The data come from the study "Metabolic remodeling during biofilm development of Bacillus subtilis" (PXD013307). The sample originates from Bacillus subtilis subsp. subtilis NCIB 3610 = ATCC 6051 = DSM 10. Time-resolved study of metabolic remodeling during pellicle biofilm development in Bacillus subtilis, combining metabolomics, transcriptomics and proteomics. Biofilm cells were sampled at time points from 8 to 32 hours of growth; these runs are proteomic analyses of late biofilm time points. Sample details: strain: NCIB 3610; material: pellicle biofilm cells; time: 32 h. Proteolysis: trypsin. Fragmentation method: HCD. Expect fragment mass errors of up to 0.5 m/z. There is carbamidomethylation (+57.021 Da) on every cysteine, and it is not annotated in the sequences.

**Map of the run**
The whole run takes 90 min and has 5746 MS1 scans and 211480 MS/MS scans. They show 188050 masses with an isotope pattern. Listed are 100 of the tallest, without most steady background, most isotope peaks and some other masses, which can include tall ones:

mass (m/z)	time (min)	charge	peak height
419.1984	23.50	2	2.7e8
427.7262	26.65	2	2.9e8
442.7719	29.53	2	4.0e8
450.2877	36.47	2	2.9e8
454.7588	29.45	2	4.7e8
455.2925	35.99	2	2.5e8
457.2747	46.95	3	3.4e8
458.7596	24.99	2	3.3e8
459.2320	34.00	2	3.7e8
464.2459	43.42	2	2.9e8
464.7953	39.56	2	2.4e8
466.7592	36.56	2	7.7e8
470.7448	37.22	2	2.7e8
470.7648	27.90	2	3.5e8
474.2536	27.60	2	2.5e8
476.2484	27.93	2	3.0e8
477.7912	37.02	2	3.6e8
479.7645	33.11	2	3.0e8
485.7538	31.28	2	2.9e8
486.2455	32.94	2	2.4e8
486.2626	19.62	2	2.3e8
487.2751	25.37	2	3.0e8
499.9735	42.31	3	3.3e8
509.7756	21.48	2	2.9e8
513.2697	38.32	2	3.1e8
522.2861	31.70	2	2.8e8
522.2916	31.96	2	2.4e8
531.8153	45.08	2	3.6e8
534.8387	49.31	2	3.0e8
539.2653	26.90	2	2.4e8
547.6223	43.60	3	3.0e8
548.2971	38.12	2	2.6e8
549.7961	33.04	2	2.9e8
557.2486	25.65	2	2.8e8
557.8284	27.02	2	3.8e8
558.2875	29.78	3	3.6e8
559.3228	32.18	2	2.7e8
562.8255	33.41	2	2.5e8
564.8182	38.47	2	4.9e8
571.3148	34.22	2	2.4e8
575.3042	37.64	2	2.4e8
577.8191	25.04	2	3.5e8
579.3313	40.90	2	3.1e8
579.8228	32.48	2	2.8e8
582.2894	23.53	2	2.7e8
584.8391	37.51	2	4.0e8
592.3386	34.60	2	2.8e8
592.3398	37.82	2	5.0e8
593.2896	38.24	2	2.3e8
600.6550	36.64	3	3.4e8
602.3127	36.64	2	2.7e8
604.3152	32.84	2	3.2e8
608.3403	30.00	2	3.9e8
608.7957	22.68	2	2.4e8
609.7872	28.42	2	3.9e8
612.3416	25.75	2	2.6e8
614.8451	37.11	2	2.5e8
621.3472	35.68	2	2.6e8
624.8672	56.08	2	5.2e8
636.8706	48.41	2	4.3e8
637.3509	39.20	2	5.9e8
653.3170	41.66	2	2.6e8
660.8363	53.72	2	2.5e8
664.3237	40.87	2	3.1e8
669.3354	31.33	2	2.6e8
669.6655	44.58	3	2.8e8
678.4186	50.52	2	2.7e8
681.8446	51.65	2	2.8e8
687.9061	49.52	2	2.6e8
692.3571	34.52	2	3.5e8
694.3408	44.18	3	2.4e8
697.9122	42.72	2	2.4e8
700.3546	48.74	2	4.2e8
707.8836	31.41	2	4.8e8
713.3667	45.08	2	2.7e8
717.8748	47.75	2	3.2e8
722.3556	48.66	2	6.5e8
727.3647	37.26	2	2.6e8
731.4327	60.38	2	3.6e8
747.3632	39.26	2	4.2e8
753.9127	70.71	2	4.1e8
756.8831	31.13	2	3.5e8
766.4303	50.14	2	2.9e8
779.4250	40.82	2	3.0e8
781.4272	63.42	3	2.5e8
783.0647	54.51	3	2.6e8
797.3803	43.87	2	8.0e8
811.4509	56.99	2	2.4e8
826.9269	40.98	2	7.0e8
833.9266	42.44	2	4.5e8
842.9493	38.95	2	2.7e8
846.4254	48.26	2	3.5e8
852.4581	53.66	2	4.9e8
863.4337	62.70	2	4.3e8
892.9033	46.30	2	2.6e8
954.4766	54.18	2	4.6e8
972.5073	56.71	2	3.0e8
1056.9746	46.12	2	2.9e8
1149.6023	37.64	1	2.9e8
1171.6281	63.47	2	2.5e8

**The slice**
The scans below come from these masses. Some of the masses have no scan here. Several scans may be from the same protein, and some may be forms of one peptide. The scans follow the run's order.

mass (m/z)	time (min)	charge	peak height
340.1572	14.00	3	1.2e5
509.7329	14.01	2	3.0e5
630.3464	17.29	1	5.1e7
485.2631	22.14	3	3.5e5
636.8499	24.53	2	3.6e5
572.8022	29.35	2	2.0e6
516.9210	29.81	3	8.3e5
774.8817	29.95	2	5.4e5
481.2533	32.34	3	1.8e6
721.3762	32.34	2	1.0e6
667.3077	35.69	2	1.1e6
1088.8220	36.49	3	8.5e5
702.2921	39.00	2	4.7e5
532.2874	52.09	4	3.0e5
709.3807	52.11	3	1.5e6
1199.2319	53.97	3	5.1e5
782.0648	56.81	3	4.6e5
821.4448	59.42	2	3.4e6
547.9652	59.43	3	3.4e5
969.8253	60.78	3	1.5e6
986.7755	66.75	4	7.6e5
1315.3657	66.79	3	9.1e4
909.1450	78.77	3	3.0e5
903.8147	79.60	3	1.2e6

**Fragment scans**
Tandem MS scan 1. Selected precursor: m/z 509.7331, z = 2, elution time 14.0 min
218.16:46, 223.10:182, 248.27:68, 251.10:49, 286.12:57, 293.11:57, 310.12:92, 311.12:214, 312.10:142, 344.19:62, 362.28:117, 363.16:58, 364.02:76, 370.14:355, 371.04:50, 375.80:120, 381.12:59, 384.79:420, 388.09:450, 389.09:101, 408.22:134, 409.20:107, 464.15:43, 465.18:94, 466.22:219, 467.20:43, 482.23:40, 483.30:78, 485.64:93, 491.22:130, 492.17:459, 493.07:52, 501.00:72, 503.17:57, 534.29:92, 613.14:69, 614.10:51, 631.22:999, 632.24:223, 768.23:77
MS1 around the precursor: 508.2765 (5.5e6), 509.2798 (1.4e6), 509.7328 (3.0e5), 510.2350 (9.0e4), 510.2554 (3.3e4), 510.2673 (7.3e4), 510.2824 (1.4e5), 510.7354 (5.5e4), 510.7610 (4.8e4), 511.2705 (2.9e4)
Putative peptide: SYHPGDNTK - 0.99
Source protein: Polyketide synthase PksN (pksN, O31782)
Annotation:
ion	m/z
a2	223.10
y2	248.27
b2	251.10
y3-H2O	344.19
y3	362.28
b3-H2O	370.14
b3-H2O 13C	371.04
y7-H2O(2+)	375.80
y7(2+)	384.79
b3	388.09
b3 13C	389.09
y8(2+)	466.22
y5	534.29
y6-H2O	613.14
y6	631.22
y6 13C	632.24
y7	768.23

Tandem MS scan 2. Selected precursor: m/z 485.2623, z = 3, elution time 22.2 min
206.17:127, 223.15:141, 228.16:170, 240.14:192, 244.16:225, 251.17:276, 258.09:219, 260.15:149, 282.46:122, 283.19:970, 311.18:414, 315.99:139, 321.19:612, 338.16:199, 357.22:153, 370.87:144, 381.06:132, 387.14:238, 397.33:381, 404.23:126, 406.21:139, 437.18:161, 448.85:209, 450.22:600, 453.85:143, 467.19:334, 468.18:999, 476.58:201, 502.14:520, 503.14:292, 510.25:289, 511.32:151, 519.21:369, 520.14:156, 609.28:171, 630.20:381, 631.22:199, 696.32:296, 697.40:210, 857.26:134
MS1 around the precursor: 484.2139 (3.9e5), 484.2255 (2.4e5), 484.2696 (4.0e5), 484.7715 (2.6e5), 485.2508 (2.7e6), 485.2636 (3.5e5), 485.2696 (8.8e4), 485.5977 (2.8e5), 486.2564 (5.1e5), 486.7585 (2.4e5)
Putative peptide: RTEDQQSVIHIK - 0.99
Source protein: Polyketide synthase PksN (pksN, O31782)
Annotation:
ion	m/z
b2-H2O	240.14
b2	258.09
y2	260.15
b3	387.14
y3	397.33
y8(2+)	476.58
b4	502.14
y4	510.25
y5	609.28
b5	630.20
b5 13C	631.22
y6	696.32

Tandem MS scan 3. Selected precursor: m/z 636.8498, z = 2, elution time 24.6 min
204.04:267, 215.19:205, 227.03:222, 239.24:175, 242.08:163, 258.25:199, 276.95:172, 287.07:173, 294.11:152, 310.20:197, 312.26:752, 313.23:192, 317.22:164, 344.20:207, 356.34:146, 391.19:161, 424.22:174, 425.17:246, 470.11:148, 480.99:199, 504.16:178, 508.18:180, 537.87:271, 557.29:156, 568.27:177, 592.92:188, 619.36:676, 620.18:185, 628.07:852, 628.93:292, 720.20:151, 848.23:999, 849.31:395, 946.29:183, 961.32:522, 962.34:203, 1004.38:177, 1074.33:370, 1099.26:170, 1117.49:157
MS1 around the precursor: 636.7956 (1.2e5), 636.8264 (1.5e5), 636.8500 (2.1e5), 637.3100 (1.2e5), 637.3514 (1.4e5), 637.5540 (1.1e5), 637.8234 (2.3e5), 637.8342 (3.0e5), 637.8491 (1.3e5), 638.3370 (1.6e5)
Putative peptide: VVILGGDDNSRK - 0.90
Source protein: Polyketide synthase PksN (pksN, O31782)
Annotation:
ion	m/z
b3-H2O	294.11
b3	312.26
b4	425.17
y4	504.16
y10(2+)	537.87
y5	619.36
y5 13C	620.18
parent-H2O(2+)	628.07
y8	848.23
y8 13C	849.31
y9	961.32
y9 13C	962.34
y10	1074.33

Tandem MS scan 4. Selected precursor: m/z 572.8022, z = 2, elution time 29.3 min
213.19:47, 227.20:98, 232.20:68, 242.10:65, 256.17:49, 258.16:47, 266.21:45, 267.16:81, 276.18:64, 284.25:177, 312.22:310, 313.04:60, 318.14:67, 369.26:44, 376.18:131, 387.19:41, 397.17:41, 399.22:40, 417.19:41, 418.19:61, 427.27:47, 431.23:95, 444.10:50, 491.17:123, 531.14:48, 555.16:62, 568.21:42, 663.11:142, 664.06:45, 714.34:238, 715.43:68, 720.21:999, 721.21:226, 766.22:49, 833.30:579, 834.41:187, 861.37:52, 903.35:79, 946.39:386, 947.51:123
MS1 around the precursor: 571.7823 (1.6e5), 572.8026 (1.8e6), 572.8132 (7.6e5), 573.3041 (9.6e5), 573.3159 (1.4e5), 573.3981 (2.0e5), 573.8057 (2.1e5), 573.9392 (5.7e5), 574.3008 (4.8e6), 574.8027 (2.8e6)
Relative to scan 3, the neutral mass is about 128.10 Da lighter. Shared peaks include that scan's b3. Moved by the same mass: that scan's y4 to 376.18 (y3 here), y5 to 491.17 (y4 here), y8 to 720.21 (y7 here), y9 to 833.30 (y8 here), y10 to 946.39 (y9 here).
Putative peptide: VVILGGDDNSR - 0.99
Source protein: Polyketide synthase PksN (pksN, O31782)
Annotation:
ion	m/z
a3	284.25
b3	312.22
y3	376.18
a4	397.17
y8(2+)	417.19
y4	491.17
y6	663.11
y6 13C	664.06
y7	720.21
y7 13C	721.21
y8	833.30
y8 13C	834.41
y9	946.39
y9 13C	947.51

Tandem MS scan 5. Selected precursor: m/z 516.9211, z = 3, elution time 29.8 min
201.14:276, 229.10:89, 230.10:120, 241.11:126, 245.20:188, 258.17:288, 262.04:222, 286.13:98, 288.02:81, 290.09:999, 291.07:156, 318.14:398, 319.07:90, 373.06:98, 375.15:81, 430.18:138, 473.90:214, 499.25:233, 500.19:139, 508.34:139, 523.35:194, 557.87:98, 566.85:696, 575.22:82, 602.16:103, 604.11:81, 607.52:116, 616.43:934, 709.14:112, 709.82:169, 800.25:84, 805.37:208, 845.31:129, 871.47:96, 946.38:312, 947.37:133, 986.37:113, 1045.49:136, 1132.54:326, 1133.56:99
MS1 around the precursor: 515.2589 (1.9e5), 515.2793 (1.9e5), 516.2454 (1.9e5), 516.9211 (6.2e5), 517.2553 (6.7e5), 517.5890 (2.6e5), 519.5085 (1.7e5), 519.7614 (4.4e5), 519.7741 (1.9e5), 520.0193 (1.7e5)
Putative peptide: MWVSVTSRPNEDK - 0.99
Source protein: Polyketide synthase PksN (pksN, O31782)
Annotation:
ion	m/z
y2	262.04
a2	290.09
b2	318.14
y3-H2O	373.06
y8(2+)	473.90
y9(2+)	523.35
y10-H2O(2+)	557.87
y10(2+)	566.85
a5	575.22
y5	602.16
y11(2+)	616.43
y12(2+)	709.82
y7	845.31
y8	946.38
y9	1045.49
y10	1132.54
y10 13C	1133.56

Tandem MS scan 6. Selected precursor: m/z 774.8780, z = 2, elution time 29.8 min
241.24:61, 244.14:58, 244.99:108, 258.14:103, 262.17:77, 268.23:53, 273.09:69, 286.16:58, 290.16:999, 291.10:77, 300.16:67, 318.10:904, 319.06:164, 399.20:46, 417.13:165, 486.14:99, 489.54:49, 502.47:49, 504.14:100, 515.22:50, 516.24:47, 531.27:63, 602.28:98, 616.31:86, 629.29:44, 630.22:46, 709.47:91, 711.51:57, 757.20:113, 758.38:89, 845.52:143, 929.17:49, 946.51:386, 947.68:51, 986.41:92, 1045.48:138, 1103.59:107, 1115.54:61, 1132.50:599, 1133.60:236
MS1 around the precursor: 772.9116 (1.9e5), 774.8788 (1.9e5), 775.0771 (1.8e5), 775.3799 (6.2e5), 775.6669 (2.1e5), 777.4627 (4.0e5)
The same neutral mass as scan 5, in a different charge state and at about the same time. Recurring here: scan 5's y2, y5, y7, y8, y9, y10, y11(2+) and y12(2+).
Putative peptide: MWVSVTSRPNEDK - 0.99
Source protein: Polyketide synthase PksN (pksN, O31782)
Annotation:
ion	m/z
y2-H2O	244.14
y2	262.17
a2	290.16
b2-H2O	300.16
b2	318.10
b3-H2O	399.20
b3	417.13
b4-H2O	486.14
b4	504.14
y5	602.28
y11(2+)	616.31
y12(2+)	709.47
y6	758.38
y7	845.52
y8	946.51
y8 13C	947.68
y9	1045.48
y10-NH3	1115.54
y10	1132.50
y10 13C	1133.60

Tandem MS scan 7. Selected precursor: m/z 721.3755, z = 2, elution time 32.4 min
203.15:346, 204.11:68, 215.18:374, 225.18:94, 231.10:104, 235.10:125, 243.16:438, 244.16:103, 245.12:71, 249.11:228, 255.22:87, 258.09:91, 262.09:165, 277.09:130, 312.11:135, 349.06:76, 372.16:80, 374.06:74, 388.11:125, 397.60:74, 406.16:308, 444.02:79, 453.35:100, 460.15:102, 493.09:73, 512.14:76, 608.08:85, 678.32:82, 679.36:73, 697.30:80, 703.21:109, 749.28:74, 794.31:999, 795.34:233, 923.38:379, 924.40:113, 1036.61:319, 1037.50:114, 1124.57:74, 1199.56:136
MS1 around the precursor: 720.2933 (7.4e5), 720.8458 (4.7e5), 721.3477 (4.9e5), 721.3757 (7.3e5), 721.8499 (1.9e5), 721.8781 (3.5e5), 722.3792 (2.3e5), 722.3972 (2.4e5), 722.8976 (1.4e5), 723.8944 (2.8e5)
Putative peptide: ELYIEPNASIHR - 0.99
Source protein: Polyketide synthase PksN (pksN, O31782)
Annotation:
ion	m/z
a2	215.18
b2-H2O	225.18
b2	243.16
y2	312.11
y6(2+)	349.06
b3-H2O	388.11
y7(2+)	397.60
b3	406.16
y8-H2O(2+)	453.35
y4	512.14
y6	697.30
y7	794.31
y7 13C	795.34
y8	923.38
y8 13C	924.40
y9	1036.61
y9 13C	1037.50
y10	1199.56

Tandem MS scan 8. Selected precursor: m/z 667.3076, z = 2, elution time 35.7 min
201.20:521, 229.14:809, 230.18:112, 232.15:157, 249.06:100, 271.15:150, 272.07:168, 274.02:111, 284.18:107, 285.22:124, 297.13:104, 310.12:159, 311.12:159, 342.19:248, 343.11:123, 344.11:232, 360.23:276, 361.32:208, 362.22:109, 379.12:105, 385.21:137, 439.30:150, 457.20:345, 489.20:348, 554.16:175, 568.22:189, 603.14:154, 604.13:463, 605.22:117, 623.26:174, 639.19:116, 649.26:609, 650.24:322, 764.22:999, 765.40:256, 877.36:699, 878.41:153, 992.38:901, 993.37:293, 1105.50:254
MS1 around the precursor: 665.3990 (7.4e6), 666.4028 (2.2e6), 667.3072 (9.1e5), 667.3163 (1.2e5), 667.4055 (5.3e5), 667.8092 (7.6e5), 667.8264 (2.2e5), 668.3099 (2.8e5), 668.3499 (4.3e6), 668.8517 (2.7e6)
Putative peptide: LDIDLCDEQGR - 0.99
Source protein: Polyketide synthase PksN (pksN, O31782)
Annotation:
ion	m/z
a2	201.20
b2	229.14
y2	232.15
b3	342.19
y3	360.23
y7(2+) or b4-H2O	439.30
b4	457.20
y4	489.20
y5	604.13
y5 13C	605.22
y6	764.22
y6 13C	765.40
y7	877.36
y7 13C	878.41
y8	992.38
y8 13C	993.37
y9	1105.50

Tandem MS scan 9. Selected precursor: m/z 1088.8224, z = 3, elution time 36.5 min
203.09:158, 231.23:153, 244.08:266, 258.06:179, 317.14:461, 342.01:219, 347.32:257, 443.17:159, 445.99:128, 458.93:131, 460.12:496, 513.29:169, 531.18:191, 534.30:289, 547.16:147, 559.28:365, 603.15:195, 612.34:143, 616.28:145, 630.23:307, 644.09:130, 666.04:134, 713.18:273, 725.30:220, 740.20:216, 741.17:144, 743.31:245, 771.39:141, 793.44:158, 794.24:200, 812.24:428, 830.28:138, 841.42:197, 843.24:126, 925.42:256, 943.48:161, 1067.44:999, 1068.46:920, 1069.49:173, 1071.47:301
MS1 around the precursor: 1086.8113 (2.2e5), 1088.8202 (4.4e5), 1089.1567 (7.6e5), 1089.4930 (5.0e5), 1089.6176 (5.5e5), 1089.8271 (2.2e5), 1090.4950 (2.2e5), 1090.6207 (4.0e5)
Putative peptide: MANETNDEAEQTEETIEVYPETHGSAIQK - 0.90
Source protein: Polyketide synthase PksN (pksN, O31782)
Annotation:
ion	m/z
b2	203.09
y2-NH3	258.06
b3	317.14
b4	445.99
y10(2+)	534.30
b5	547.16
y6	603.15
b6-NH3	644.09
y7	740.20
y8	841.42
y10	1067.44
y19-H2O(2+)	1071.47

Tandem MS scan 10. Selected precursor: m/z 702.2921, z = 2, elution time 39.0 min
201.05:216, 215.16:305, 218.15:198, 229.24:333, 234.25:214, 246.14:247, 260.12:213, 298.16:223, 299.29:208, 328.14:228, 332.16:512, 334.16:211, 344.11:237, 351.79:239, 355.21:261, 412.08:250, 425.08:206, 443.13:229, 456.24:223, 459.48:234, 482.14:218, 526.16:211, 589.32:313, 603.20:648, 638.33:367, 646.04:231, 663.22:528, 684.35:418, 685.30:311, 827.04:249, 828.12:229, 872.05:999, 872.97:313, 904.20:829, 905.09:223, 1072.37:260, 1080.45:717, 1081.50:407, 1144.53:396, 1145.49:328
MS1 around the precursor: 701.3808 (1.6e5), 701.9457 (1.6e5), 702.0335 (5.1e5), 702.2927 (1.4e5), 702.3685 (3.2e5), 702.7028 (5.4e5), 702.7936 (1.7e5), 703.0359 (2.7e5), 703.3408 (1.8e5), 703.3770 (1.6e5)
Putative peptide: SLMNMSEECFR - 0.90
Source protein: Polyketide synthase PksN (pksN, O31782)
Annotation:
ion	m/z
b2	201.05
b3	332.16
y3	482.14
y8	1072.37

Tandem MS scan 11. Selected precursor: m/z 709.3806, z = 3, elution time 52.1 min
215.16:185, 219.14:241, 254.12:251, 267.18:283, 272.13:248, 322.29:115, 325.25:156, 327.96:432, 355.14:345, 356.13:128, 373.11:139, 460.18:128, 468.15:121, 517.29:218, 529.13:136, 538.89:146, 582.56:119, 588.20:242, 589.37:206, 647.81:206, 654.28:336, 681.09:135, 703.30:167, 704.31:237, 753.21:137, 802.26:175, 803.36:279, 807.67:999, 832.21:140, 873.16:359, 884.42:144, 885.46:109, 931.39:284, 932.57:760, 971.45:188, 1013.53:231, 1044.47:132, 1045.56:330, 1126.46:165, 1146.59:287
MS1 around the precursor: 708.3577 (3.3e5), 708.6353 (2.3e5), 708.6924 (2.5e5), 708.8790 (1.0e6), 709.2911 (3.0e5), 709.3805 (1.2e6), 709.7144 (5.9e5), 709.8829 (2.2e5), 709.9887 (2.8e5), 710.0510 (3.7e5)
Putative peptide: GKPVMPGVAYLEMVHAAVTR - 0.99
Source protein: Polyketide synthase PksN (pksN, O31782)
Annotation:
ion	m/z
y6(2+)	327.96
y5	517.29
y15(3+)	538.89
y16(3+)	582.56
y18(3+)	647.81
y6	654.28
y12(2+)	681.09
parent-H2O(3+)	703.30
y7	753.21
y15(2+)	807.67
y16(2+)	873.16
y8	884.42
y18(2+)	971.45
y9	1013.53
y10	1126.46

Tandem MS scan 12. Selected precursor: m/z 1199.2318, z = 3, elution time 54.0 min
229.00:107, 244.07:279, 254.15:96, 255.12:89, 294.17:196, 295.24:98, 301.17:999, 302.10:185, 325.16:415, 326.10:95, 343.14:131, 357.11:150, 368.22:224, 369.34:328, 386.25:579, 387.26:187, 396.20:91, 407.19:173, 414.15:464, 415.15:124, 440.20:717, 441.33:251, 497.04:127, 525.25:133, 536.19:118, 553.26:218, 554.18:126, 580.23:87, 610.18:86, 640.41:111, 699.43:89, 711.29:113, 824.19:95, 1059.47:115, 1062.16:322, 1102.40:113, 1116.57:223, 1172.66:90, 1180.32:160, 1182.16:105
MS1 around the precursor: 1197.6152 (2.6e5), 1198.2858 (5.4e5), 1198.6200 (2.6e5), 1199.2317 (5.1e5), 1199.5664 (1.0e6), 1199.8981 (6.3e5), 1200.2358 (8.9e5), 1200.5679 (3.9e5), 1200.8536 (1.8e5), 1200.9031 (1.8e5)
Putative peptide: GAGDIPVQDISALQDQCSLSTLSHDQCYELFK - 0.90
Source protein: Polyketide synthase PksN (pksN, O31782)
Annotation:
ion	m/z
y2	294.17
b4	301.17
b5-H2O	396.20
y3	407.19
b5	414.15
b5 13C	415.15
y4	536.19
y5	699.43
y8	1102.40
y19(2+) or y31(3+)	1180.32

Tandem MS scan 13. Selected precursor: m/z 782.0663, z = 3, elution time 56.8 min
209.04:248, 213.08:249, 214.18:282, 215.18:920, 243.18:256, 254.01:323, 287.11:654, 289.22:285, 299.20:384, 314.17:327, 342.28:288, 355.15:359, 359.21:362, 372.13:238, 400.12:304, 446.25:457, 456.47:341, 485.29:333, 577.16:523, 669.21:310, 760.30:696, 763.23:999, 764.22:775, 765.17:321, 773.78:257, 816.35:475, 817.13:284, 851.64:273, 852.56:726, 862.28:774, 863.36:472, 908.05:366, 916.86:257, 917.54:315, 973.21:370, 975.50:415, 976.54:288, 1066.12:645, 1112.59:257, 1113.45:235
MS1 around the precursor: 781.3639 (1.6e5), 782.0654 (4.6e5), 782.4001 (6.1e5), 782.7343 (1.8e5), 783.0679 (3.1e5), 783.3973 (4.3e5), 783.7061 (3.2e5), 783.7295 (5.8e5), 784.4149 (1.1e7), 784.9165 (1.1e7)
Putative peptide: ITGQLEALGSFDHIVWMSPSR - 0.99
Source protein: Polyketide synthase PksN (pksN, O31782)
Annotation:
ion	m/z
b2	215.18
y5(2+)	289.22
y3-NH3	342.28
y3	359.21
a4	372.13
b4	400.12
y4	446.25
y5	577.16
y13(2+)	760.30
y6	763.23
y14(2+)	816.35
y15(2+)	851.64
y7	862.28
y7 13C	863.36
y16(2+)	916.86
y17(2+)	973.21
y8	975.50
y8 13C	976.54
y9	1112.59

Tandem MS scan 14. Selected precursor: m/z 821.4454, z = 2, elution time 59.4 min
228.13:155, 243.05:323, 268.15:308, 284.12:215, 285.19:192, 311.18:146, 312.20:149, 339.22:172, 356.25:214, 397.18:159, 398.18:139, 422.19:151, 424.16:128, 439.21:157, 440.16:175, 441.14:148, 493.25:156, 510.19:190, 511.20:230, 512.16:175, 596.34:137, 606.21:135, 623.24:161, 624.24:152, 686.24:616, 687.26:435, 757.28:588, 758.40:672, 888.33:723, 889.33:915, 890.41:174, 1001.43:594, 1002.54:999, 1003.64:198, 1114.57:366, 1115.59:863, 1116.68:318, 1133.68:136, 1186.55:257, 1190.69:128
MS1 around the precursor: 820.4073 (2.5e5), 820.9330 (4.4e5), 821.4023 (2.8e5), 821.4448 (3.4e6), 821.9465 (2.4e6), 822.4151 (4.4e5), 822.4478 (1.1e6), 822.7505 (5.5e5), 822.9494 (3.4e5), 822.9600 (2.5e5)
Putative peptide: ATLNGALLMAPIWDR - 0.90
Source protein: Polyketide synthase PksN (pksN, O31782)
Annotation:
ion	m/z
b3-H2O	268.15
b5-H2O	439.21
b5-NH3	440.16
b6-H2O	510.19
b6-NH3	511.20
b7-H2O	623.24
y5	686.24
y6	757.28
y7	888.33
y8	1001.43
y9	1114.57

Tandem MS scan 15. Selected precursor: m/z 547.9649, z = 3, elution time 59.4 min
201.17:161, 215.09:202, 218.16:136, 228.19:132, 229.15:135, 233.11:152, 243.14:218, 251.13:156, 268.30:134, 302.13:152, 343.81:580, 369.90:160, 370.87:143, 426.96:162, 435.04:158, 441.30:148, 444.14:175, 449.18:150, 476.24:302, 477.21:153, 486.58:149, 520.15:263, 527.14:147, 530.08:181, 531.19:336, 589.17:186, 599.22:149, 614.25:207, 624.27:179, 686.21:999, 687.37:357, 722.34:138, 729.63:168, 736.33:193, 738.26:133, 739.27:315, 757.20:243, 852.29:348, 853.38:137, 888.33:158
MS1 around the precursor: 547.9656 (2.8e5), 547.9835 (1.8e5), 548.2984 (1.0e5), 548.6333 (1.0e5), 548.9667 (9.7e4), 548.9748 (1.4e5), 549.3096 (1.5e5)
Same neutral mass as scan 14, at another charge and at about the same time. Shared peaks include that scan's y5, y6 and y7.
Putative peptide: ATLNGALLMAPIWDR - 0.90
Source protein: Polyketide synthase PksN (pksN, O31782)
Annotation:
ion	m/z
y5(2+)	343.81
y3	476.24
b11(2+)	527.14
y4	589.17
y5	686.21
y5 13C	687.37
b8-H2O	736.33
y6-H2O	739.27
y6	757.20
y7	888.33

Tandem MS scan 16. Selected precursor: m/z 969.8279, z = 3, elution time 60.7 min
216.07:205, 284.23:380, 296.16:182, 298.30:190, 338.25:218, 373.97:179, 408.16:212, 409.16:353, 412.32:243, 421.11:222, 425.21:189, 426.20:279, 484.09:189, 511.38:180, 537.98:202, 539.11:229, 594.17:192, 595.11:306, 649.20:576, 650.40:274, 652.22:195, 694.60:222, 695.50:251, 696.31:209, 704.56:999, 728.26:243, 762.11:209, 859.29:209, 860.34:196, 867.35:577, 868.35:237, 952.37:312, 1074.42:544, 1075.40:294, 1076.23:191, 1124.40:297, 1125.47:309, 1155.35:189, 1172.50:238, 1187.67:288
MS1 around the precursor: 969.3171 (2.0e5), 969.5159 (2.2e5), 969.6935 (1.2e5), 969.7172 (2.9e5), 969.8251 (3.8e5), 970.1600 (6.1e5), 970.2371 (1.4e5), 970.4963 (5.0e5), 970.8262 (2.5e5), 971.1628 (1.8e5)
Putative peptide: KYEDLPLSQLLSLPADQEGNTWAYR - 0.99
Source protein: Polyketide synthase PksN (pksN, O31782)
Annotation:
ion	m/z
y4(2+)	298.30
y3	409.16
b3	421.11
b9(2+)	537.98
b10(2+)	594.17
y4	595.11
b5	649.20
b12(2+)	694.60
y12(2+)	704.56
b6-H2O	728.26
b7	859.29
y7	867.35
y7 13C	868.35
b9	1074.42
b9 13C	1075.40
y9	1124.40
b10	1187.67

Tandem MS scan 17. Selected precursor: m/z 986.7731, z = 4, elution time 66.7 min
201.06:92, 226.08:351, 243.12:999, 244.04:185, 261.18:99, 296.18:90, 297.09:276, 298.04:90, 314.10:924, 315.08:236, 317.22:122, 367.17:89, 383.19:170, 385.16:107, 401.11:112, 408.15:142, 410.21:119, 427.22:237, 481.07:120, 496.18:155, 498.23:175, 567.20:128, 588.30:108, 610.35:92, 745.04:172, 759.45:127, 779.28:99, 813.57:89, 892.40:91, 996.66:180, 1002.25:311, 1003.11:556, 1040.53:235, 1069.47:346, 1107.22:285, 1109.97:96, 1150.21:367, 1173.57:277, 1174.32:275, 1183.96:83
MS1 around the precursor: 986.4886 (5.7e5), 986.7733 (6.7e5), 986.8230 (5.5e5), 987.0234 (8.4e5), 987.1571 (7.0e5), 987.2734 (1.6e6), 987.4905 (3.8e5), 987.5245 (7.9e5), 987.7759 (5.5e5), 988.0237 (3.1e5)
Putative peptide: NQALAELSLPAGVTHTLNEFVLHPSMADSALQASIGLK - 0.90
Source protein: Polyketide synthase PksN (pksN, O31782)
Annotation:
ion	m/z
b2-NH3	226.08
b2	243.12
b3-H2O	296.18
b3-NH3	297.09
b3	314.10
y3	317.22
b4-NH3	410.21
b4	427.22
b5	498.23
y6	588.30
b6-NH3	610.35
y15(2+)	745.04
y29(3+)	1002.25
y12	1173.57

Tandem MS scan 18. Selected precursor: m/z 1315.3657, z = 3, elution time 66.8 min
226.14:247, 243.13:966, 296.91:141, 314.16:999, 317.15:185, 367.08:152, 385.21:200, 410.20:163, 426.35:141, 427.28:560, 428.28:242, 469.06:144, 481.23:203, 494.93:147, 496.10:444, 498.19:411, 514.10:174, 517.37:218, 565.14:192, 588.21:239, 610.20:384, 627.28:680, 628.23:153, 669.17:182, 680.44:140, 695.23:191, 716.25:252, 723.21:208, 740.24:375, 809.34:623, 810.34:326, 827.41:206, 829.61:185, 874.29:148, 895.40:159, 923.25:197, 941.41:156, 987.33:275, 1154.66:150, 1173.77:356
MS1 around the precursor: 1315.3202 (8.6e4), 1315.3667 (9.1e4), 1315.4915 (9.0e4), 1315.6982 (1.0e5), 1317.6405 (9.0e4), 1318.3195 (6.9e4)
The same neutral mass as scan 17, at another charge and at about the same time. Recurring here: scan 17's b2, b3, b4, b5, y3, y6 and y12.
Putative peptide: NQALAELSLPAGVTHTLNEFVLHPSMADSALQASIGLK - 0.90
Source protein: Polyketide synthase PksN (pksN, O31782)
Annotation:
ion	m/z
b2-NH3	226.14
b2	243.13
b3	314.16
y3	317.15
b4-NH3	410.20
b4	427.28
b5-NH3	481.23
b5	498.19
y5	517.37
y6	588.21
b6-NH3	610.20
b6	627.28
b6 13C	628.23
y7	716.25
b7	740.24
b8	827.41
y8	829.61
y10	987.33
y12	1173.77

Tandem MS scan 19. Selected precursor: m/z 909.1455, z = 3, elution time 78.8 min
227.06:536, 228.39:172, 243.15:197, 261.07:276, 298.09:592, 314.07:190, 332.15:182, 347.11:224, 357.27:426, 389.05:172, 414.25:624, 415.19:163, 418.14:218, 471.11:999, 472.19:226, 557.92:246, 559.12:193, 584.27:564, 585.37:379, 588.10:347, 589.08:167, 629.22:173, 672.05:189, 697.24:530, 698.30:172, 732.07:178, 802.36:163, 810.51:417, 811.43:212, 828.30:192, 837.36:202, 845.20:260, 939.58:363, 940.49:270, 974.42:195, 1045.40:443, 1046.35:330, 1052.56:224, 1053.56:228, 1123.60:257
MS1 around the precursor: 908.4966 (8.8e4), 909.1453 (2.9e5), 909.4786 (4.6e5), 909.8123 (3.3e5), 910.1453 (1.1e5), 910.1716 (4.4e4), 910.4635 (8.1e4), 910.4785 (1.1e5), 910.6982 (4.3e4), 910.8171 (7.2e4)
Putative peptide: M(ox)AQAGIGSIEAPEAMEALELLLGGPLK - 0.99
Source protein: Polyketide synthase PksN (pksN, O31782)
Annotation:
ion	m/z
y2-NH3	243.15
b3	347.11
y3	357.27
y4	414.25
y4 13C	415.19
b4	418.14
y5	471.11
y5 13C	472.19
y6	584.27
b6	588.10
b6 13C	589.08
b14(2+)	672.05
y7	697.24
y7 13C	698.30
b8	732.07
b16(2+)	802.36
y8	810.51
y8 13C	811.43
b9-NH3 or b17-H2O(2+)	828.30
b17(2+)	837.36
b9	845.20
y9	939.58
y9 13C	940.49
b10	974.42
b11	1045.40
b11 13C	1046.35
y10	1052.56
y11	1123.60

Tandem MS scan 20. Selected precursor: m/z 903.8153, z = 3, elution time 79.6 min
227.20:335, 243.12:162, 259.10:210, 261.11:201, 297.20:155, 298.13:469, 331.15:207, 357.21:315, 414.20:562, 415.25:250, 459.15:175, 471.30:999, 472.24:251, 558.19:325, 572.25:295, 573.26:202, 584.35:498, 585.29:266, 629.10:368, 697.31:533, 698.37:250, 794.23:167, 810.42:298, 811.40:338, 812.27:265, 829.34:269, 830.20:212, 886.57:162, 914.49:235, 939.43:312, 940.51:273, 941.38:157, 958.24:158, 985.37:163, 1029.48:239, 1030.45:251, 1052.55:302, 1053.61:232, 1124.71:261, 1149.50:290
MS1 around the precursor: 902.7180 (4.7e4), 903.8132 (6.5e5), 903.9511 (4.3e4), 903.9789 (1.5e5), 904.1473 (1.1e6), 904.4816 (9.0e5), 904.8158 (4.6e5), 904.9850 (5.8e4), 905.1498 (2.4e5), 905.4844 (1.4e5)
Relative to scan 19, the neutral mass is about 15.99 Da lighter. The peaks in common include scan 19's y3, y4, y5, y6, y7, y8, y9 and y10. Shifted by that mass, divided by the ion's charge: scan 19's b3 to 331.15, b6 to 572.25, b11 to 1029.48, b16(2+) to 794.23.
Putative peptide: MAQAGIGSIEAPEAMEALELLLGGPLK - 0.99
Source protein: Polyketide synthase PksN (pksN, O31782)
Annotation:
ion	m/z
y2-NH3	243.12
b3	331.15
y3	357.21
y4	414.20
b5	459.15
y5	471.30
y5 13C	472.24
b6	572.25
y6	584.35
b7	629.10
y7	697.31
y7 13C	698.37
b16(2+)	794.23
y8	810.42
b9-H2O	811.40
b9 or b17(2+)	829.34
y9	939.43
b11	1029.48
y10	1052.55
y10 13C	1053.61

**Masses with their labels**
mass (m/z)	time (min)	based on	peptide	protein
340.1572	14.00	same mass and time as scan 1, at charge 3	SYHPGDNTK	pksN
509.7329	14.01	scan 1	SYHPGDNTK	pksN
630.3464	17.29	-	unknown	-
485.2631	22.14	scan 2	RTEDQQSVIHIK	pksN
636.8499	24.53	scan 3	VVILGGDDNSRK	pksN
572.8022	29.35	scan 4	VVILGGDDNSR	pksN
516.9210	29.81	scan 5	MWVSVTSRPNEDK	pksN
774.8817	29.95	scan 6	MWVSVTSRPNEDK	pksN
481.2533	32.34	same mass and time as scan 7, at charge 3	ELYIEPNASIHR	pksN
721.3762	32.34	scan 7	ELYIEPNASIHR	pksN
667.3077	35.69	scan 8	LDIDLCDEQGR	pksN
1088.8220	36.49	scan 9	MANETNDEAEQTEETIEVYPETHGSAIQK	pksN
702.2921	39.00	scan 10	SLMNMSEECFR	pksN
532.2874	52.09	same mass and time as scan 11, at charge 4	GKPVMPGVAYLEMVHAAVTR	pksN
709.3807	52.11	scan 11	GKPVMPGVAYLEMVHAAVTR	pksN
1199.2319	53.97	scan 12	GAGDIPVQDISALQDQCSLSTLSHDQCYELFK	pksN
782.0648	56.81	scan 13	ITGQLEALGSFDHIVWMSPSR	pksN
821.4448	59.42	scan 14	ATLNGALLMAPIWDR	pksN
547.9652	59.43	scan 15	ATLNGALLMAPIWDR	pksN
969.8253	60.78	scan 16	KYEDLPLSQLLSLPADQEGNTWAYR	pksN
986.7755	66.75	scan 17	NQALAELSLPAGVTHTLNEFVLHPSMADSALQASIGLK	pksN
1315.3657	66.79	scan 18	NQALAELSLPAGVTHTLNEFVLHPSMADSALQASIGLK	pksN
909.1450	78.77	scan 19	M(ox)AQAGIGSIEAPEAMEALELLLGGPLK	pksN
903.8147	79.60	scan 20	MAQAGIGSIEAPEAMEALELLLGGPLK	pksN

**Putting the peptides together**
- Scans 1, 2, 3, 4, 5, 6, 7, 8, 9, 10, 11, 12, 13, 14, 15, 16, 17, 18, 19 and 20: 16 peptides of Polyketide synthase PksN (pksN, O31782). These scans cover residues 4739-4758, 4762-4773, 4827-4858, 4879-4916, 4943-4955, 4959-4969, 5000-5014, 5029-5040, 5051-5083, 5169-5193, 5313-5323, 5411-5437, 5444-5472 and 5475-5483 of its 5488 residues.